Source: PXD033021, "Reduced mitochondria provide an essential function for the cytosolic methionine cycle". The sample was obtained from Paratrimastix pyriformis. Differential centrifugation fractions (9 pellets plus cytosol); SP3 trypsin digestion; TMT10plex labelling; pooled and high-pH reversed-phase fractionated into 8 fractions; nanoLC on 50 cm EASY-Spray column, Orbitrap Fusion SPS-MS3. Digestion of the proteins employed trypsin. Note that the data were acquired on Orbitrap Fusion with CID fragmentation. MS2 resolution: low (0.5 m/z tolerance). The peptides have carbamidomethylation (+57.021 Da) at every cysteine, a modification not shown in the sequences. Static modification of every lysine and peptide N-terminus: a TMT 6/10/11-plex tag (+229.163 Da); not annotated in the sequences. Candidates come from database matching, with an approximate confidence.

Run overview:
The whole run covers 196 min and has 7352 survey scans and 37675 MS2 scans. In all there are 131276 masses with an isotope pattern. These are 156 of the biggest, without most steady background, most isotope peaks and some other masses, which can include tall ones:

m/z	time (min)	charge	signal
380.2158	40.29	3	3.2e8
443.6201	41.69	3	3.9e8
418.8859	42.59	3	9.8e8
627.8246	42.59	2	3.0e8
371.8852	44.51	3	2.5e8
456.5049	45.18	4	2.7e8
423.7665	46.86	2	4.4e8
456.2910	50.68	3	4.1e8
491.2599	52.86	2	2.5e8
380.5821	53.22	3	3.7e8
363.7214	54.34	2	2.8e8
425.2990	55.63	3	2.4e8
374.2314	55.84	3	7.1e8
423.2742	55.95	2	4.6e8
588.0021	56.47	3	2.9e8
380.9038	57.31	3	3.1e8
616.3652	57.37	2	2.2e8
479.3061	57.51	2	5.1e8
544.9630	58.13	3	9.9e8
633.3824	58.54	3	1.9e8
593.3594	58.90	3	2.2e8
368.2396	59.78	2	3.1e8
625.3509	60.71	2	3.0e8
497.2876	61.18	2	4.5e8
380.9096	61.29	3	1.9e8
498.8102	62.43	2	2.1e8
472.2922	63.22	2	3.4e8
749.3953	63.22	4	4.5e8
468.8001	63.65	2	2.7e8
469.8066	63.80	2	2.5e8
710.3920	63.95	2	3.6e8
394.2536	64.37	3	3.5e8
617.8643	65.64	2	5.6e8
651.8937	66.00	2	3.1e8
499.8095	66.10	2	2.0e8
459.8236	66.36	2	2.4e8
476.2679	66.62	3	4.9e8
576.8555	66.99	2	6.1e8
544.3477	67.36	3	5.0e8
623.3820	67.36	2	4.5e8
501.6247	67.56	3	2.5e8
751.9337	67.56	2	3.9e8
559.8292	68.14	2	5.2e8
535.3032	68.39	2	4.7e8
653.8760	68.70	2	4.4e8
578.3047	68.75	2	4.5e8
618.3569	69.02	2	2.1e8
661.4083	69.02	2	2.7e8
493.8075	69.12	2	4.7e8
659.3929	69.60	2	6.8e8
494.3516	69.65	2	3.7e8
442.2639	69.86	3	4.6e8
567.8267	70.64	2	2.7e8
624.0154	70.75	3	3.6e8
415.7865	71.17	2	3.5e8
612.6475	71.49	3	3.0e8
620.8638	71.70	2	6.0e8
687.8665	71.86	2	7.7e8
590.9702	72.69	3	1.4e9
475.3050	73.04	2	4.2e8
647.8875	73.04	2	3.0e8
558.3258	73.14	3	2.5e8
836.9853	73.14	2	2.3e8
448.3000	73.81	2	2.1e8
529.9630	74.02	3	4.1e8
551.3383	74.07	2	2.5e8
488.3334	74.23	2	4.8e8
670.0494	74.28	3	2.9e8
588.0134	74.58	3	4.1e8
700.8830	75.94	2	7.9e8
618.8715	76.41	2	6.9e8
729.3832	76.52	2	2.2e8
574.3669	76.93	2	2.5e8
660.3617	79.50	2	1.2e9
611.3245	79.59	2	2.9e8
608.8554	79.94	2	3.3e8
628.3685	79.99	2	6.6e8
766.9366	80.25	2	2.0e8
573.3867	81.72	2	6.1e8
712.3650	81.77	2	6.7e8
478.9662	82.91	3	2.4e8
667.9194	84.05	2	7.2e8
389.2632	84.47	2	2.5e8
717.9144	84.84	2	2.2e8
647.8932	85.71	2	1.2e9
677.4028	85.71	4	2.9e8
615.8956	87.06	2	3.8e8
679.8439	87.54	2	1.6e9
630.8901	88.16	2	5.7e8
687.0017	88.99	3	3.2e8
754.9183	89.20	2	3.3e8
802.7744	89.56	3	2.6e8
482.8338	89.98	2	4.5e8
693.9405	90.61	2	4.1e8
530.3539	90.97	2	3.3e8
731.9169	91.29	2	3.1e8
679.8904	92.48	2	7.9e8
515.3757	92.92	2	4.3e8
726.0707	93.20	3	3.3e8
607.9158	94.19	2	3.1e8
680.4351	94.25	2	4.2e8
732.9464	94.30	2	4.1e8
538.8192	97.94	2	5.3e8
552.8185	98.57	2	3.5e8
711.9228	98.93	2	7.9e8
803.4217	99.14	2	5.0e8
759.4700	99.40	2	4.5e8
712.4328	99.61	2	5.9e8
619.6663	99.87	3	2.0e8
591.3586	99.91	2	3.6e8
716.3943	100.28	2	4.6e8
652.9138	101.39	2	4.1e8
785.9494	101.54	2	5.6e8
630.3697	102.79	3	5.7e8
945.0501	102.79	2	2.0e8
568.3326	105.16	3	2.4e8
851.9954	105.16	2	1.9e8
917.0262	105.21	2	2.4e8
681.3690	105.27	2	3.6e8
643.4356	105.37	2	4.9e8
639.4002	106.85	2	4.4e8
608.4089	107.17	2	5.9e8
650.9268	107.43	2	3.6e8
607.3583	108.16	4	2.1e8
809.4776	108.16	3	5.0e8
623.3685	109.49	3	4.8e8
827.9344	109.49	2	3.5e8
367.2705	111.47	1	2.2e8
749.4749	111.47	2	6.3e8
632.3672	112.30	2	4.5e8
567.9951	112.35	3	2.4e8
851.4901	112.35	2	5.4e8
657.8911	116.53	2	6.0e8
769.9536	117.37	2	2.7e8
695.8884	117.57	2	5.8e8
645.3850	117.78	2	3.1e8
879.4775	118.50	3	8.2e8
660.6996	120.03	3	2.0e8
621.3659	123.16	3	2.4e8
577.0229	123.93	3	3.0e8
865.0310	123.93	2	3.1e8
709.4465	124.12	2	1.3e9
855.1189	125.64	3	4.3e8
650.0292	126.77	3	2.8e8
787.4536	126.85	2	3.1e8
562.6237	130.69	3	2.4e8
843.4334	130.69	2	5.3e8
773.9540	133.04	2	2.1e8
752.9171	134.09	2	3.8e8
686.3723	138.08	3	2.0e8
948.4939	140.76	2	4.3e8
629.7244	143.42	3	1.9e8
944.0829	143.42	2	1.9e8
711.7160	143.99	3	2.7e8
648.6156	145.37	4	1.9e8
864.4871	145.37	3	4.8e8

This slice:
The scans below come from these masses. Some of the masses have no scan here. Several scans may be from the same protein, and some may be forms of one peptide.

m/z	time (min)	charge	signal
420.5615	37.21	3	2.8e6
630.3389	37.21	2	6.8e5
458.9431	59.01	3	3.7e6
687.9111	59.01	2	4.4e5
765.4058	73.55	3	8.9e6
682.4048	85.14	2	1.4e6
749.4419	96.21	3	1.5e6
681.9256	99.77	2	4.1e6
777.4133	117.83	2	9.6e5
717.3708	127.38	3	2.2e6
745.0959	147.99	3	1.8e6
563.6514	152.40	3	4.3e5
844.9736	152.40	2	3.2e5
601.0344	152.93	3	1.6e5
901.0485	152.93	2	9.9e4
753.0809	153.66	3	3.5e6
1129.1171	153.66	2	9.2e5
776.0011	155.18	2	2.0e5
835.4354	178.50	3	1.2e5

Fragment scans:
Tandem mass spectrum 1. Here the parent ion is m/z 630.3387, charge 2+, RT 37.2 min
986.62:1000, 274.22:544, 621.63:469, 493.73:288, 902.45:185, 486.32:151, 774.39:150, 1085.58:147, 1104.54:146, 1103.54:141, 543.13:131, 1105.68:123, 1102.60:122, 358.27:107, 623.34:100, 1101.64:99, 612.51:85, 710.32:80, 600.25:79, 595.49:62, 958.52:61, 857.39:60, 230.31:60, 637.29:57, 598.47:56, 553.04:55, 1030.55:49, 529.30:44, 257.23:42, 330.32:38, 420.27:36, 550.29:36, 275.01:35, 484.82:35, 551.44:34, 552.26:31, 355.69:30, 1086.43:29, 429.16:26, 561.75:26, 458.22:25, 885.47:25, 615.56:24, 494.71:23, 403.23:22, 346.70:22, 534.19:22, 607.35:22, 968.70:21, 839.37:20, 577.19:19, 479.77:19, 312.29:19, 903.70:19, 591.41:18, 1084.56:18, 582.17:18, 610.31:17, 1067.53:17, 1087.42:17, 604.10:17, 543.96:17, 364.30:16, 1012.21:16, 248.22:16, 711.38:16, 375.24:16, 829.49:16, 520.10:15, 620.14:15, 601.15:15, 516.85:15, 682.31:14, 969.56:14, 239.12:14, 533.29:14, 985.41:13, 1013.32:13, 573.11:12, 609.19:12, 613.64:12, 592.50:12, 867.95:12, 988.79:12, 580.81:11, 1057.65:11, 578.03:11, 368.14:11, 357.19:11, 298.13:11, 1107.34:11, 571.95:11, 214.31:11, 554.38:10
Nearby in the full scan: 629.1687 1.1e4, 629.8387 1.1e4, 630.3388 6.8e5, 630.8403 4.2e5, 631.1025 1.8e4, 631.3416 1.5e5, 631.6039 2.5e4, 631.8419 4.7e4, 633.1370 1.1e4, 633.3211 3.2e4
Annotation:
y2-NH3+: 257.23
y2+: 274.22
a1+: 330.32
b1+: 358.27
y3+: 403.23
a2+: 458.22
b2+: 486.32
b6++: 493.73
y4+: 550.29
a3+: 595.49
parent-H2O++: 621.63
b3+: 623.34
y5+: 637.29
b4+: 710.32
b4+ 13C: 711.38
y6+: 774.39
b5-H2O+: 839.37
b5+: 857.39
y7-NH3+: 885.47
y7+: 902.45
a6+: 958.52
b6+: 986.62
b7+: 1085.58
b7+ 13C: 1086.43
Rank 1: QQHSFEVR 99%
From: Autophagy-related protein (PAPYR_13373, A0ABQ8U571)

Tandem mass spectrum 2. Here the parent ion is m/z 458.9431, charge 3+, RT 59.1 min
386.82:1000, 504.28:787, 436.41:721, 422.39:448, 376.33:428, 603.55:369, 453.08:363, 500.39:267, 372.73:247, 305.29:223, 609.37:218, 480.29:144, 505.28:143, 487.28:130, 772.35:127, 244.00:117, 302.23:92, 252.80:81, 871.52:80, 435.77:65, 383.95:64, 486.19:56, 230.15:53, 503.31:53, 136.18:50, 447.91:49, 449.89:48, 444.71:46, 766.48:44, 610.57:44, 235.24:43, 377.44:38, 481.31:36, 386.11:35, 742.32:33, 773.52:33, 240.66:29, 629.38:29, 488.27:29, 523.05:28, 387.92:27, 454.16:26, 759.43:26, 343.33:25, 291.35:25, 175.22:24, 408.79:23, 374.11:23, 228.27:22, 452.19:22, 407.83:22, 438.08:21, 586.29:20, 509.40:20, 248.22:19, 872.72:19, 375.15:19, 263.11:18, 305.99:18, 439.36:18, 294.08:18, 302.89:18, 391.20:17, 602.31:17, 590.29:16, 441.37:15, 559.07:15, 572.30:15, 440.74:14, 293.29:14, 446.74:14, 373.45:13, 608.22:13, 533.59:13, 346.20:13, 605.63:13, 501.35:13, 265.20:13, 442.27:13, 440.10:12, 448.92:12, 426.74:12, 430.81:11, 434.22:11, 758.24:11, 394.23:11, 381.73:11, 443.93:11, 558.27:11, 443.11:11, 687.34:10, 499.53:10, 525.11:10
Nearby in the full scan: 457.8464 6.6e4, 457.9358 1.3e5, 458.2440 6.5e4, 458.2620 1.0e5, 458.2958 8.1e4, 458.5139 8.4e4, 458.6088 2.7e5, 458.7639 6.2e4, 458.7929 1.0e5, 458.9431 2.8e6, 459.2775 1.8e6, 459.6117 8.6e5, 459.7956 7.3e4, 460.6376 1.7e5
Annotation:
imm(Y): 136.18
b2++: 240.66
y2++: 252.80
y3++: 302.23
b3++: 305.29
b1+: 343.33
y1+: 376.33
y1+ 13C: 377.44
y4++: 383.95
b4++: 386.82
b5++: 436.41
parent-H2O+++: 453.08
b2+: 480.29
b2+ 13C: 481.31
y2-NH3+: 487.28
y2-NH3+ 13C: 488.27
b6++: 500.39
y2+: 504.28
y2+ 13C: 505.28
y3+: 603.55
b3+: 609.37
y4+: 766.48
b4+: 772.35
b4+ 13C: 773.52
b5+: 871.52
b5+ 13C: 872.72
Rank 1: LHEYVQK 99%
From: Intraflagellar transport protein 122 homolog (PAPYR_6413, A0ABQ8UJX9)

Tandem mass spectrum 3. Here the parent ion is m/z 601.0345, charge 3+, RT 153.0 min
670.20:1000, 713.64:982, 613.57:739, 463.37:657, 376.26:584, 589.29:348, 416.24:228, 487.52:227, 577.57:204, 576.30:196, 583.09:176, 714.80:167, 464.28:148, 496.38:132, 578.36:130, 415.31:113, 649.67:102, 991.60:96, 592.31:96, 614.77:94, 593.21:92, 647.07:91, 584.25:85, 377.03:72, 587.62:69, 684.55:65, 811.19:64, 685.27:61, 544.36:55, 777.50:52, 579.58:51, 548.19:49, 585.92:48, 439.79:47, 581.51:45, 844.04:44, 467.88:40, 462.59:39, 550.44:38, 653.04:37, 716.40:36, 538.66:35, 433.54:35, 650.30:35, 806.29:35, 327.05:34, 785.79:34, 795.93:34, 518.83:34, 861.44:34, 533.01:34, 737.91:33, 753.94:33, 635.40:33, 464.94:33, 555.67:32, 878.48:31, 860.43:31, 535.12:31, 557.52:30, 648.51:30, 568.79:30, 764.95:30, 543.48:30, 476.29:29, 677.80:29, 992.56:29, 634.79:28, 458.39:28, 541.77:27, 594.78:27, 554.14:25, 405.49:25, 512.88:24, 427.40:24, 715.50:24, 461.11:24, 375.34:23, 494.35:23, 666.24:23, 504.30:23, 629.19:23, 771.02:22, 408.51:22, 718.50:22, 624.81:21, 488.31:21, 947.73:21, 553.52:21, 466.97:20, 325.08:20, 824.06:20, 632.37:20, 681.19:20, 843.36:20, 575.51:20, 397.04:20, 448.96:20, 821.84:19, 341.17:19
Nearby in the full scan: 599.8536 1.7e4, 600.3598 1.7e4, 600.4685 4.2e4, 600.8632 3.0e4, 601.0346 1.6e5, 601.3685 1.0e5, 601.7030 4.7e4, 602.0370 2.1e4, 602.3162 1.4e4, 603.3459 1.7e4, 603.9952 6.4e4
Annotation:
y1+: 376.26
y2+: 463.37
y2+ 13C: 464.28
b7-H2O++: 487.52
b7++: 496.38
y3+: 576.30
b9++: 613.57
b10++: 670.20
b11++: 713.64
b5+: 777.50
b6+: 878.48
b7+: 991.60
b7+ 13C: 992.56
Rank 1: LSLAYTLYALSK 99%
From: Intraflagellar transport protein 122 homolog (PAPYR_6413, A0ABQ8UJX9)

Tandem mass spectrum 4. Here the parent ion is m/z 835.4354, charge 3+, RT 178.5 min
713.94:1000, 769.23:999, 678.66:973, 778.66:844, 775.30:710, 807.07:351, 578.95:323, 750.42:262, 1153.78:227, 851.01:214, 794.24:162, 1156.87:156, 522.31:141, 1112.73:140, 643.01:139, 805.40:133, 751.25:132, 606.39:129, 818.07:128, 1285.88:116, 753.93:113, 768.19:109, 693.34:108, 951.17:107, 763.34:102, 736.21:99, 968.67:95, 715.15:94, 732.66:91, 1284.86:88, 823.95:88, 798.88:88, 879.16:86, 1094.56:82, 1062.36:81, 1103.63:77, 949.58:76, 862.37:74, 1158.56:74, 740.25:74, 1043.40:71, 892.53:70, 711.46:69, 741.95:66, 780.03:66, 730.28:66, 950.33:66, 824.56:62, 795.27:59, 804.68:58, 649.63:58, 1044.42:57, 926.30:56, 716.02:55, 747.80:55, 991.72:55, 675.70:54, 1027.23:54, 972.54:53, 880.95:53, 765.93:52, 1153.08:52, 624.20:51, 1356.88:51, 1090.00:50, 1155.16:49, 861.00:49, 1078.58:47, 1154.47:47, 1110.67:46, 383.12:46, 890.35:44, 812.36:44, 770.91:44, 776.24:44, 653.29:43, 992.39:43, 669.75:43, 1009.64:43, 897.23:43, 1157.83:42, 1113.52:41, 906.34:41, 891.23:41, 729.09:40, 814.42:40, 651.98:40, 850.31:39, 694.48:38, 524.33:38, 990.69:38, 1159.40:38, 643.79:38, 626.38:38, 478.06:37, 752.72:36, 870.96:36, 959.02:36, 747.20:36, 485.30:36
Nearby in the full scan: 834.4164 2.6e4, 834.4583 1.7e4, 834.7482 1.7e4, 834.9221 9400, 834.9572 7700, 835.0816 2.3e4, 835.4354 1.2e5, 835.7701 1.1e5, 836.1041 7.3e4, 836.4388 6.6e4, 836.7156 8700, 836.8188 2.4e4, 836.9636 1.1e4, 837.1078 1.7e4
Annotation:
b7++: 522.31
y5+: 524.33
b8++: 578.95
b9++: 643.01
b10++: 678.66
b11++: 713.94
b12-H2O++: 769.23
b12++: 778.66
y8+: 805.40
b13++: 807.07
y9+: 892.53
y10+: 949.58
b6+: 972.54
b7+: 1043.40
b7+ 13C: 1044.42
b19++: 1062.36
y11+: 1078.58
b20++: 1112.73
b9+: 1284.86
Rank 1: LGEWEQAIQAAEGSPALAATVY 90%
From: Intraflagellar transport protein 122 homolog (PAPYR_6413, A0ABQ8UJX9)

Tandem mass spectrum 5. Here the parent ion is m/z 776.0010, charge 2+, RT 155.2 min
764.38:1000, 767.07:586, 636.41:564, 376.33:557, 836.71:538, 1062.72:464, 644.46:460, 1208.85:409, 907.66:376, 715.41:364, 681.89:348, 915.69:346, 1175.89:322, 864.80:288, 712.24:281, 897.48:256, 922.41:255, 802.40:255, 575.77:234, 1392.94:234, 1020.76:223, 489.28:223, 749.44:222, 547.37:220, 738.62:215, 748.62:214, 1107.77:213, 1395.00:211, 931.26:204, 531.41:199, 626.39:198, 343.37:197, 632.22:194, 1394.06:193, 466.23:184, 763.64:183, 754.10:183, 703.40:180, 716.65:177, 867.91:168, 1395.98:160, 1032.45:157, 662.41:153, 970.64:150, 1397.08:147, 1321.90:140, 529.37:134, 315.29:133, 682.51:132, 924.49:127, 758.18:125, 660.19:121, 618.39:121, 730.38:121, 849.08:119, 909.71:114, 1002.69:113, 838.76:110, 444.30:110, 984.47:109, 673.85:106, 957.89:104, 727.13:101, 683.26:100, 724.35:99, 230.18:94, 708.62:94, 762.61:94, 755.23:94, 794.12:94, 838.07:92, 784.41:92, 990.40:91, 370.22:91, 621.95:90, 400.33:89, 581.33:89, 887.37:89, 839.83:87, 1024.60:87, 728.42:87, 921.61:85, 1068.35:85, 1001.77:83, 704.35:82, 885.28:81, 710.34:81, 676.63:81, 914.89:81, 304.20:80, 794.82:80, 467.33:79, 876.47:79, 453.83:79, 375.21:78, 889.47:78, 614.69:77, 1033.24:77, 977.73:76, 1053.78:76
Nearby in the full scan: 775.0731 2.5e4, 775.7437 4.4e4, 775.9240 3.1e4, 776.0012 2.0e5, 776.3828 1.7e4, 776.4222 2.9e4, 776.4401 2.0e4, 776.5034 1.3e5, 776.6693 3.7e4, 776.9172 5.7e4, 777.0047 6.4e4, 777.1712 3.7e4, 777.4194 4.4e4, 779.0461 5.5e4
Annotation: nothing assigned
Rank 1: unknown

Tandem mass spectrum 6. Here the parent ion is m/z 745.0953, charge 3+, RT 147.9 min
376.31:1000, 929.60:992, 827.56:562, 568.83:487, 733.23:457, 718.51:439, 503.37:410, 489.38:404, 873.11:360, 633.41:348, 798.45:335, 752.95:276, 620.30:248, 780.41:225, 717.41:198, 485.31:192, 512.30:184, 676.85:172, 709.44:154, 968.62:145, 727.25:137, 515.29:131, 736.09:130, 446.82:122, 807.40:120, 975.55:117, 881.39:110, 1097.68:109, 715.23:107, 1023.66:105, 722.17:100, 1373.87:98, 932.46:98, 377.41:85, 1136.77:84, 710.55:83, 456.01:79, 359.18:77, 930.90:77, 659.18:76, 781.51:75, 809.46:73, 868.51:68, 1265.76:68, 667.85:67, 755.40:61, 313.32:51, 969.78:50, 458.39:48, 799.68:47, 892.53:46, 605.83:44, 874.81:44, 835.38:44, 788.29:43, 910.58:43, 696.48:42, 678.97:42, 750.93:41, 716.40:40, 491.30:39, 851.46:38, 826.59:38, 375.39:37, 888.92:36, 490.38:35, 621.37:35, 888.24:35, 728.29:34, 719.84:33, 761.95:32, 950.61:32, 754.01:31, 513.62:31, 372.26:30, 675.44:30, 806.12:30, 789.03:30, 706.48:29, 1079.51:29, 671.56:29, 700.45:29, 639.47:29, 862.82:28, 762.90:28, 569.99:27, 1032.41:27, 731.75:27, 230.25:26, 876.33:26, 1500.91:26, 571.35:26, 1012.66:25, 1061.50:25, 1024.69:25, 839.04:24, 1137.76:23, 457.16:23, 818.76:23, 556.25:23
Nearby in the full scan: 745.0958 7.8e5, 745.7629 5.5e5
Annotation:
b2+: 372.26
y1+: 376.31
y1+ 13C: 377.41
b8-H2O++: 446.82
b3+: 485.31
y2+: 489.38
y2+ 13C: 490.38
b9-H2O++: 503.37
b9++: 512.30
b10++: 568.83
y8++: 605.83
y3+: 620.30
b11++: 633.41
b5+: 639.47
b12++: 676.85
b13-H2O++: 718.51
b13++: 727.25
y4+: 780.41
b14++: 807.40
b7+: 809.46
y13++: 826.59
b15++: 873.11
y5+: 881.39
b8-H2O+: 892.53
b8+: 910.58
b16++: 929.60
y6+: 968.62
y6+ 13C: 969.78
b9+: 1023.66
b9+ 13C: 1024.69
y7-H2O+: 1079.51
y7+: 1097.68
b10+: 1136.77
b10+ 13C: 1137.76
b11+: 1265.76
Rank 1: AAIPGAVTLIESTCMLK 99%
From: CoA-binding domain protein (PAPYR_3934, A0ABQ8UM43)

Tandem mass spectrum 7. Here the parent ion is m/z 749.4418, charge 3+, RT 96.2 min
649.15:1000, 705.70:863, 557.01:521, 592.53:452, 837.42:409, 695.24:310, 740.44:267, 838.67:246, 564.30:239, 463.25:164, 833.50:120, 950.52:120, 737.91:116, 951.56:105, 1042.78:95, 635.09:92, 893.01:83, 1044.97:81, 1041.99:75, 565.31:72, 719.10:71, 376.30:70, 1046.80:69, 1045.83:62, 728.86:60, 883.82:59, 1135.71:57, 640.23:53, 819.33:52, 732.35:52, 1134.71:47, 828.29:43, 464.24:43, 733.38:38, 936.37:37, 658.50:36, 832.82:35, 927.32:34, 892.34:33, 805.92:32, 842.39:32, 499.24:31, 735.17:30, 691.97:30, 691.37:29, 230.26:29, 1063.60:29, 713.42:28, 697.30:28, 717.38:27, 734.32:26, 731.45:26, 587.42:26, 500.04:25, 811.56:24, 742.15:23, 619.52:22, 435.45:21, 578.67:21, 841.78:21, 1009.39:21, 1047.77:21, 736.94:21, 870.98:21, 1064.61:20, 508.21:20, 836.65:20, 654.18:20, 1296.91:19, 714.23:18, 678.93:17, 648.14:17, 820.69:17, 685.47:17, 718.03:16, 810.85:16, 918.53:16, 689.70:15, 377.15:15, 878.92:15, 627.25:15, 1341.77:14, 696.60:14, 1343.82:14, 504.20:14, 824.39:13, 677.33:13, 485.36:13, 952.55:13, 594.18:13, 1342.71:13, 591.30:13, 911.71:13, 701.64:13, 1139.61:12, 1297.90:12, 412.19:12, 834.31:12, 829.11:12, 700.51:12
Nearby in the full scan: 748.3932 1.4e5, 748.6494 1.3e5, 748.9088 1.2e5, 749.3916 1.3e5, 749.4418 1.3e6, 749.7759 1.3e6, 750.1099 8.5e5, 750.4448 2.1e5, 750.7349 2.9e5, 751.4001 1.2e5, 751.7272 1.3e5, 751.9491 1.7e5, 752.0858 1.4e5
Annotation:
y1+: 376.30
y1+ 13C: 377.15
y2+: 463.25
y2+ 13C: 464.24
b5++: 499.24
b6++: 557.01
y3+: 564.30
y3+ 13C: 565.31
b1+: 587.42
b7++: 592.53
b8++: 649.15
b2+: 658.50
b9++: 705.70
y4-H2O+: 732.35
b10-NH3++ or b10-H2O++: 740.44
y5+: 837.42
y6+: 950.52
y7+: 1063.60
y7+ 13C: 1064.61
y8+: 1134.71
Rank 1: KAPNQDALISWTSK 99%
From: Uncharacterized protein (PAPYR_4337, A0ABQ8UMB5)

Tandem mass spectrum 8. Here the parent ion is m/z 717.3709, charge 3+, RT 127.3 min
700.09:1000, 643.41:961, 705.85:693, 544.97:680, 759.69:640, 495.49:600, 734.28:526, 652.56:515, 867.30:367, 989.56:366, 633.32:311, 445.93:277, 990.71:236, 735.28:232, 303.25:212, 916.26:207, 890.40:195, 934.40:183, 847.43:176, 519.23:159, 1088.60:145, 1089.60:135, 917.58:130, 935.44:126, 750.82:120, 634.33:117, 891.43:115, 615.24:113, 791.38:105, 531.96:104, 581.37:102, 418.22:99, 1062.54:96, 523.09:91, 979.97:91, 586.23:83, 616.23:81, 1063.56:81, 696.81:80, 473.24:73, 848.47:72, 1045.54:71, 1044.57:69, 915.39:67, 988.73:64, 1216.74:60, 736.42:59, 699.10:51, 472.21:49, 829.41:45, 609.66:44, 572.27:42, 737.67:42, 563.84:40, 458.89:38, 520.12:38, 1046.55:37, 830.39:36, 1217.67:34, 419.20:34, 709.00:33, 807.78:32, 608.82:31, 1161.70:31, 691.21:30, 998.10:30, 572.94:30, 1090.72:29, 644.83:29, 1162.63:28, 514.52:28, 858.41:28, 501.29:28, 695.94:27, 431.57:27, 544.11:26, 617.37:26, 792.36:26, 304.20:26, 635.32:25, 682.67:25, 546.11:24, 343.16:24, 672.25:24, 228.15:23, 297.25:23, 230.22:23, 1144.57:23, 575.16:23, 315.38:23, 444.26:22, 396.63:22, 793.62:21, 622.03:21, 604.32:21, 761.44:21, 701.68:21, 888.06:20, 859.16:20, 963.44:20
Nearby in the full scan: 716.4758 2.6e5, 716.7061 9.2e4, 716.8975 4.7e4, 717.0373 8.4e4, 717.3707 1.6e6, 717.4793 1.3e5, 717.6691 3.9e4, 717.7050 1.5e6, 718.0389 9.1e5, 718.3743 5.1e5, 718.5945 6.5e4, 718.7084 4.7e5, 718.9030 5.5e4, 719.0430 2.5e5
Annotation:
y2+: 303.25
y3+: 418.22
y3+ 13C: 419.20
b2+: 444.26
b6++: 445.93
b7++: 495.49
y4-H2O+: 501.29
y4+: 519.23
y4+ 13C: 520.12
y9++: 531.96
b8++: 544.97
y10++: 581.37
b9++: 608.82
y5-H2O+: 615.24
y5+: 633.32
y5+ 13C: 634.33
b10-H2O++: 643.41
b10++: 652.56
b11-H2O++: 700.09
y6+: 734.28
y6+ 13C: 735.28
b12++: 759.69
b5+: 791.38
b5+ 13C: 792.36
y7-H2O+: 829.41
y7+: 847.43
y7+ 13C: 848.47
b14++: 867.30
b6+: 890.40
b6+ 13C: 891.43
y8+: 934.40
y8+ 13C: 935.44
b16-H2O++ or b16-NH3++: 979.97
b7+: 989.56
b7+ 13C: 990.71
y9+: 1062.54
y9+ 13C: 1063.56
b8+: 1088.60
y10+: 1161.70
y10+ 13C: 1162.63
b9+: 1216.74
b9+ 13C: 1217.67
Rank 1: DVMTDVVVQSLTNTDQR 99%
From: Intraflagellar transport protein 122 homolog (PAPYR_6413, A0ABQ8UJX9)

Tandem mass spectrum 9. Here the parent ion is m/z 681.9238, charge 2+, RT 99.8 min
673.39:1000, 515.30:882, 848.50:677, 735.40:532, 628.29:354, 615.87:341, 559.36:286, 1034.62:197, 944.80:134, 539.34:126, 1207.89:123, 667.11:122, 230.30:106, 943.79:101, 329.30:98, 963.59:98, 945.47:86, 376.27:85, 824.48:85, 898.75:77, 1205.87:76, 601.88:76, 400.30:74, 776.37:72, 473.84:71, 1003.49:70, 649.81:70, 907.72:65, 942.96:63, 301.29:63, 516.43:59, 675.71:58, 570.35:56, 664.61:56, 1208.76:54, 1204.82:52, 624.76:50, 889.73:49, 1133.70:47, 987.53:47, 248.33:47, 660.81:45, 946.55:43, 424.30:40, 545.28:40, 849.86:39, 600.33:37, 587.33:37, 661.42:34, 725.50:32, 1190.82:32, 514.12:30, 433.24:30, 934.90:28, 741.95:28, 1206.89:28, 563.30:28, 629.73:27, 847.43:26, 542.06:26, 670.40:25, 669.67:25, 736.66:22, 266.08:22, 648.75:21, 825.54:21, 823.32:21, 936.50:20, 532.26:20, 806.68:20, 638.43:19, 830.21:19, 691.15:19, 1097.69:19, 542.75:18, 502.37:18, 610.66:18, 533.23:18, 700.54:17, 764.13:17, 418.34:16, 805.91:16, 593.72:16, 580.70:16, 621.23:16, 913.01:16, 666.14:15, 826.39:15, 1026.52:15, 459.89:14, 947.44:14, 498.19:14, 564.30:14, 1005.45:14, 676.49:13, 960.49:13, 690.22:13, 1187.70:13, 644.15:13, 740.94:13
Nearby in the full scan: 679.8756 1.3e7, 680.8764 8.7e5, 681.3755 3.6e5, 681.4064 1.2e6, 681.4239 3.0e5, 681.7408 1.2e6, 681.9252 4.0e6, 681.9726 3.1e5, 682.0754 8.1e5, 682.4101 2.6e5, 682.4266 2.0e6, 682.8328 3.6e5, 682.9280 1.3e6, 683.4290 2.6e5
Annotation:
a1+: 301.29
b1+: 329.30
y1+: 376.27
b2+: 400.30
b3+: 515.30
b3+ 13C: 516.43
y2+: 539.34
b4+: 628.29
parent-H2O++: 673.39
b5+: 725.50
y4+: 735.40
b6+: 824.48
b6+ 13C: 825.54
y5+: 848.50
y6-H2O+: 945.47
y6+: 963.59
b7+: 987.53
y7+: 1034.62
Rank 1: VADLPVYK 99%
From: Intraflagellar transport protein 122 homolog (PAPYR_6413, A0ABQ8UJX9)

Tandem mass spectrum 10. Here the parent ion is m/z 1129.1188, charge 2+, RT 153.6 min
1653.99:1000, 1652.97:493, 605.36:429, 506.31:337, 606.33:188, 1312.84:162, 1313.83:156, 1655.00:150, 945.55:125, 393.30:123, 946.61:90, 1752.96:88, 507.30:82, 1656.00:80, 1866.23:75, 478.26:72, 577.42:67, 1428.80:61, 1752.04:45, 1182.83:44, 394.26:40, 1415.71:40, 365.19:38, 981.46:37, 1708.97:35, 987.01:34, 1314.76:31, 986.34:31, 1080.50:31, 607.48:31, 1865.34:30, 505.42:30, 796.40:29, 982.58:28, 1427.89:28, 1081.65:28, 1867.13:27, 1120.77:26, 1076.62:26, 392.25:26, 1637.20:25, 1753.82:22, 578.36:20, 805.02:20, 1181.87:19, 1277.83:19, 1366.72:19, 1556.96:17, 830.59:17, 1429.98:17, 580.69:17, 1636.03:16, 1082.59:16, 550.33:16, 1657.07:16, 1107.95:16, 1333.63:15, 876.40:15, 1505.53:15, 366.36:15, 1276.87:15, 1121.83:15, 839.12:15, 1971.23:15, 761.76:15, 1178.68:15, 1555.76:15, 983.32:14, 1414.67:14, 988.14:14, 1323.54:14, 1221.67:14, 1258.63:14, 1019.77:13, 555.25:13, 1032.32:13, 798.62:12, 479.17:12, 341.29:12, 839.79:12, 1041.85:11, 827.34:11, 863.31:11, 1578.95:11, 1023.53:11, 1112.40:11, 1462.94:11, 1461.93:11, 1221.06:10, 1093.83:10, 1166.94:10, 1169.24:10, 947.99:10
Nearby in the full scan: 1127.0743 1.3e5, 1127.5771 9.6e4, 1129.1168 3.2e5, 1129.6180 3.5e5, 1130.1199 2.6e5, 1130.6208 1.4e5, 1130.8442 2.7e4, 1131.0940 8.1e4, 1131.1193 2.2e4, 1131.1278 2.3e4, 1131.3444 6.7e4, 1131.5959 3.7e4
Annotation:
a1+: 365.19
b1+: 393.30
b1+ 13C: 394.26
a2+: 478.26
b2+: 506.31
b2+ 13C: 507.30
a3+: 577.42
b3+: 605.36
b3+ 13C: 606.33
y6+: 796.40
b6+: 945.55
b6+ 13C: 946.61
y8+: 981.46
y8+ 13C: 982.58
b7+: 1076.62
y9+: 1080.50
y11+: 1312.84
y11+ 13C: 1313.83
y12+: 1427.89
y14+: 1652.97
y15+: 1752.04
Rank 1: YLVPQDMTVGQFVYVIR 99%
From: Autophagy-related protein (PAPYR_13373, A0ABQ8U571)

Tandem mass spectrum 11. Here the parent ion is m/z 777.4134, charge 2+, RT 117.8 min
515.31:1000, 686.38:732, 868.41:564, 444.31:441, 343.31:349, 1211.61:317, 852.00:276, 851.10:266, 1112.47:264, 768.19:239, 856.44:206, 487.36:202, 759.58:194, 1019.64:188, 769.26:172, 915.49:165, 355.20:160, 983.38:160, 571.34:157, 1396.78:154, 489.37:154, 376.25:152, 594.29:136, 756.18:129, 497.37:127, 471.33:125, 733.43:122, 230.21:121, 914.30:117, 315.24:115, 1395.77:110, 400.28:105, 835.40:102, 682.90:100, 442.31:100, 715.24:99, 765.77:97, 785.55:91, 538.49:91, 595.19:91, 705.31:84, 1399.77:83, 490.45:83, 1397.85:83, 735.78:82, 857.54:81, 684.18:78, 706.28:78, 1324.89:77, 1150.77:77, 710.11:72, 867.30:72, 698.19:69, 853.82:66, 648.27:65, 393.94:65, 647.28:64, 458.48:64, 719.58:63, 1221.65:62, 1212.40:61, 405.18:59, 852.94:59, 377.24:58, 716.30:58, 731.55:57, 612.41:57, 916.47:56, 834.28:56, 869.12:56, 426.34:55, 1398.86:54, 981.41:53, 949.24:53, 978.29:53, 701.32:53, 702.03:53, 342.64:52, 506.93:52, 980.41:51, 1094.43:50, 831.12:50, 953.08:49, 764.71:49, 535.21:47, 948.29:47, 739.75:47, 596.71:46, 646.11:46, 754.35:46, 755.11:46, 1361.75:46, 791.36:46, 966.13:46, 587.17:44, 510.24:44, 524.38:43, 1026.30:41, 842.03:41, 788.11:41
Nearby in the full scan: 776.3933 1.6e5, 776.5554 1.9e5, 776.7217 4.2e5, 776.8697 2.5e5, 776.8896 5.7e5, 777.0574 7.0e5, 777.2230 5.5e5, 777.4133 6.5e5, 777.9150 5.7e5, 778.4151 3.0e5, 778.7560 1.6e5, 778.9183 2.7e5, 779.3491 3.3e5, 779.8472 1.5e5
Annotation:
a1+: 315.24
b1+: 343.31
b2+: 442.31
y5+: 535.21
b3+: 571.34
b4+: 686.38
parent-H2O++: 768.19
b5+: 785.55
b6+: 856.44
b6+ 13C: 857.54
y8+: 868.41
y9+: 983.38
b7+: 1019.64
y10-H2O+: 1094.43
y10+: 1112.47
y11+: 1211.61
b9+: 1221.65
b11-H2O+: 1361.75
Rank 1: LVEDVAYMASAR 99%
From: Uncharacterized protein (PAPYR_4337, A0ABQ8UMB5)

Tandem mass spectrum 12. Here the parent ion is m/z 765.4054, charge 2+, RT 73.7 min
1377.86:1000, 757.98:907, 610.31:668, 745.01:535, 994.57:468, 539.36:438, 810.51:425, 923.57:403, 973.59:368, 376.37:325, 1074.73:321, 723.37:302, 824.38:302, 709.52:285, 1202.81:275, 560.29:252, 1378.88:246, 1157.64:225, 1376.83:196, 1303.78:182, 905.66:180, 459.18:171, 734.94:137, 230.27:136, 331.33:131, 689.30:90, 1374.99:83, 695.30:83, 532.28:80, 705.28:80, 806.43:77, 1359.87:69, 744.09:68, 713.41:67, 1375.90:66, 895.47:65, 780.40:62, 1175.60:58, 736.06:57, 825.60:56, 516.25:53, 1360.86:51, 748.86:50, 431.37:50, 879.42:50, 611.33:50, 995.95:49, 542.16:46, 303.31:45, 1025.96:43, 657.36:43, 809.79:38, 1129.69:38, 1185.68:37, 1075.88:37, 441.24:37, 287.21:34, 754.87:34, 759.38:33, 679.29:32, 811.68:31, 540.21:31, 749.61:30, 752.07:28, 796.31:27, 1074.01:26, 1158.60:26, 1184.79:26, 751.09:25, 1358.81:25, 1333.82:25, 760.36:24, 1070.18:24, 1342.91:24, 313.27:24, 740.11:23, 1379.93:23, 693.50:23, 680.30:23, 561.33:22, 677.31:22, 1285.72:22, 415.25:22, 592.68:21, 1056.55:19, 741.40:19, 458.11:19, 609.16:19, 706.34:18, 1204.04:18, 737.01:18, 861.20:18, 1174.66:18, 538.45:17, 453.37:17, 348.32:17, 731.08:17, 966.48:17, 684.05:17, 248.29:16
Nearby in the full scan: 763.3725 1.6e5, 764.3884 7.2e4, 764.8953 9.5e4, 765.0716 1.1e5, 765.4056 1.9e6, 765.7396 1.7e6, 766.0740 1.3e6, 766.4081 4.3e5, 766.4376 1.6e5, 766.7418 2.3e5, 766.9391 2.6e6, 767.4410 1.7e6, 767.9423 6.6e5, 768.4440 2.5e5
Annotation: nothing assigned
Rank 1: none found

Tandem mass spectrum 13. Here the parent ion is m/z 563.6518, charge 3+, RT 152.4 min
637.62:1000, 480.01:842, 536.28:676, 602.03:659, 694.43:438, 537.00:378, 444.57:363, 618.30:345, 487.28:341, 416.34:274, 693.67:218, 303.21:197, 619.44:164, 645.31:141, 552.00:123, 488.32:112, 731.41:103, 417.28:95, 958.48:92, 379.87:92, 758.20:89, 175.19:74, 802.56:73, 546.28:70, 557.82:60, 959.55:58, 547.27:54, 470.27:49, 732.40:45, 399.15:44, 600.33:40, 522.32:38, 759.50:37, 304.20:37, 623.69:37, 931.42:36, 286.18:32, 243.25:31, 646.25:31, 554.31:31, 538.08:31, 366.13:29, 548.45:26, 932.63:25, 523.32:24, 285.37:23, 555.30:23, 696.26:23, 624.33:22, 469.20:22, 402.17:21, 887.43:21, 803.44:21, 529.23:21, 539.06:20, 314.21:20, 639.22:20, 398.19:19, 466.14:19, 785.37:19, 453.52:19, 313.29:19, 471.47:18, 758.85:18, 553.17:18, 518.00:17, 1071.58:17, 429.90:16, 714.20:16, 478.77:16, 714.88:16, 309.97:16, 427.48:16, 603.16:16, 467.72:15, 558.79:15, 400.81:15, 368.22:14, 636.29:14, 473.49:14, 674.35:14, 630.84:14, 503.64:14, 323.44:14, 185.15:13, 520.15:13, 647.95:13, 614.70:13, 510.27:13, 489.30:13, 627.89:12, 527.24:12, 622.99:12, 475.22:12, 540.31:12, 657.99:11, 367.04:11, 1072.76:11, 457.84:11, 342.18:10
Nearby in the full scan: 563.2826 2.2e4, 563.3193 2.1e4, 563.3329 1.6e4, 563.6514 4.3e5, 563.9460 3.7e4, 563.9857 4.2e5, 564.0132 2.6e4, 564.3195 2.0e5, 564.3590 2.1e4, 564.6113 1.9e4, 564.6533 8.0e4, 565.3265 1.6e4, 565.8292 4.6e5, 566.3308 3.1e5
Annotation:
y1+: 175.19
y2-NH3+: 286.18
y2+: 303.21
y6++: 366.13
b5++: 379.87
y3+: 416.34
y3+ 13C: 417.28
b6++: 444.57
y4-NH3+: 470.27
y4-NH3+ 13C: 471.47
b7++: 480.01
y4+: 487.28
y4+ 13C: 488.32
b3-NH3+: 529.23
b8++: 536.28
b3+: 546.28
y5-H2O+: 600.33
b9++: 602.03
y5+: 618.30
y5+ 13C: 619.44
b10++: 637.62
b4+: 645.31
b4+ 13C: 646.25
b11++: 693.67
y6+: 731.41
y6+ 13C: 732.40
b12++: 758.20
y7+: 802.56
y7+ 13C: 803.44
b6+: 887.43
y8+: 931.42
b7+: 958.48
b7+ 13C: 959.55
Rank 1: NMAVIEALMALQR 99%
From: Uncharacterized protein (PAPYR_4337, A0ABQ8UMB5)

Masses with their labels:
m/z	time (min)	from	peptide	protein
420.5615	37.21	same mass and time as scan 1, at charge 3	QQHSFEVR	Autophagy-related protein (A0ABQ8U571)
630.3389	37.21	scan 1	QQHSFEVR	Autophagy-related protein (A0ABQ8U571)
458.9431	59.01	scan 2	LHEYVQK	Intraflagellar transport protein 122 homolog (A0ABQ8UJX9)
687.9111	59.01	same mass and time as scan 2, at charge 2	LHEYVQK	Intraflagellar transport protein 122 homolog (A0ABQ8UJX9)
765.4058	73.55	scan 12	unknown	-
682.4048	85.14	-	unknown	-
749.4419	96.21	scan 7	KAPNQDALISWTSK	Uncharacterized protein (A0ABQ8UMB5)
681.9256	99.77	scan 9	VADLPVYK	Intraflagellar transport protein 122 homolog (A0ABQ8UJX9)
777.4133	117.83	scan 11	LVEDVAYMASAR	Uncharacterized protein (A0ABQ8UMB5)
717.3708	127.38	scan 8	DVMTDVVVQSLTNTDQR	Intraflagellar transport protein 122 homolog (A0ABQ8UJX9)
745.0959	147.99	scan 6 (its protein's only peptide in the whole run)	AAIPGAVTLIESTCMLK	CoA-binding domain protein (A0ABQ8UM43) (rests on one peptide)
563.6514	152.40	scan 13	NMAVIEALMALQR	Uncharacterized protein (A0ABQ8UMB5)
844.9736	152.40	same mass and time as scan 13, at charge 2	NMAVIEALMALQR	Uncharacterized protein (A0ABQ8UMB5)
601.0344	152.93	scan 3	LSLAYTLYALSK	Intraflagellar transport protein 122 homolog (A0ABQ8UJX9)
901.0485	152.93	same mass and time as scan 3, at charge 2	LSLAYTLYALSK	Intraflagellar transport protein 122 homolog (A0ABQ8UJX9)
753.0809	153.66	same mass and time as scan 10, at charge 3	YLVPQDMTVGQFVYVIR	Autophagy-related protein (A0ABQ8U571)
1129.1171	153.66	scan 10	YLVPQDMTVGQFVYVIR	Autophagy-related protein (A0ABQ8U571)
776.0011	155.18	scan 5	unknown	-
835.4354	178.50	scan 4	LGEWEQAIQAAEGSPALAATVY	Intraflagellar transport protein 122 homolog (A0ABQ8UJX9)

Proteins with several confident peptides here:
- Scans 1 and 10: 2 peptides of Autophagy-related protein (PAPYR_13373, A0ABQ8U571). These scans cover residues 10-17 and 52-68 of its 124 residues.
- Scans 2, 3, 4, 8 and 9: 5 peptides of Intraflagellar transport protein 122 homolog (PAPYR_6413, A0ABQ8UJX9). These scans cover residues 409-425, 430-436, 700-707, 984-1005 and 1158-1169 of its 1495 residues.
- Scans 7, 11 and 13: 3 peptides of Uncharacterized protein (PAPYR_4337, A0ABQ8UMB5). These scans cover residues 63-76, 202-214 and 482-493 of its 562 residues.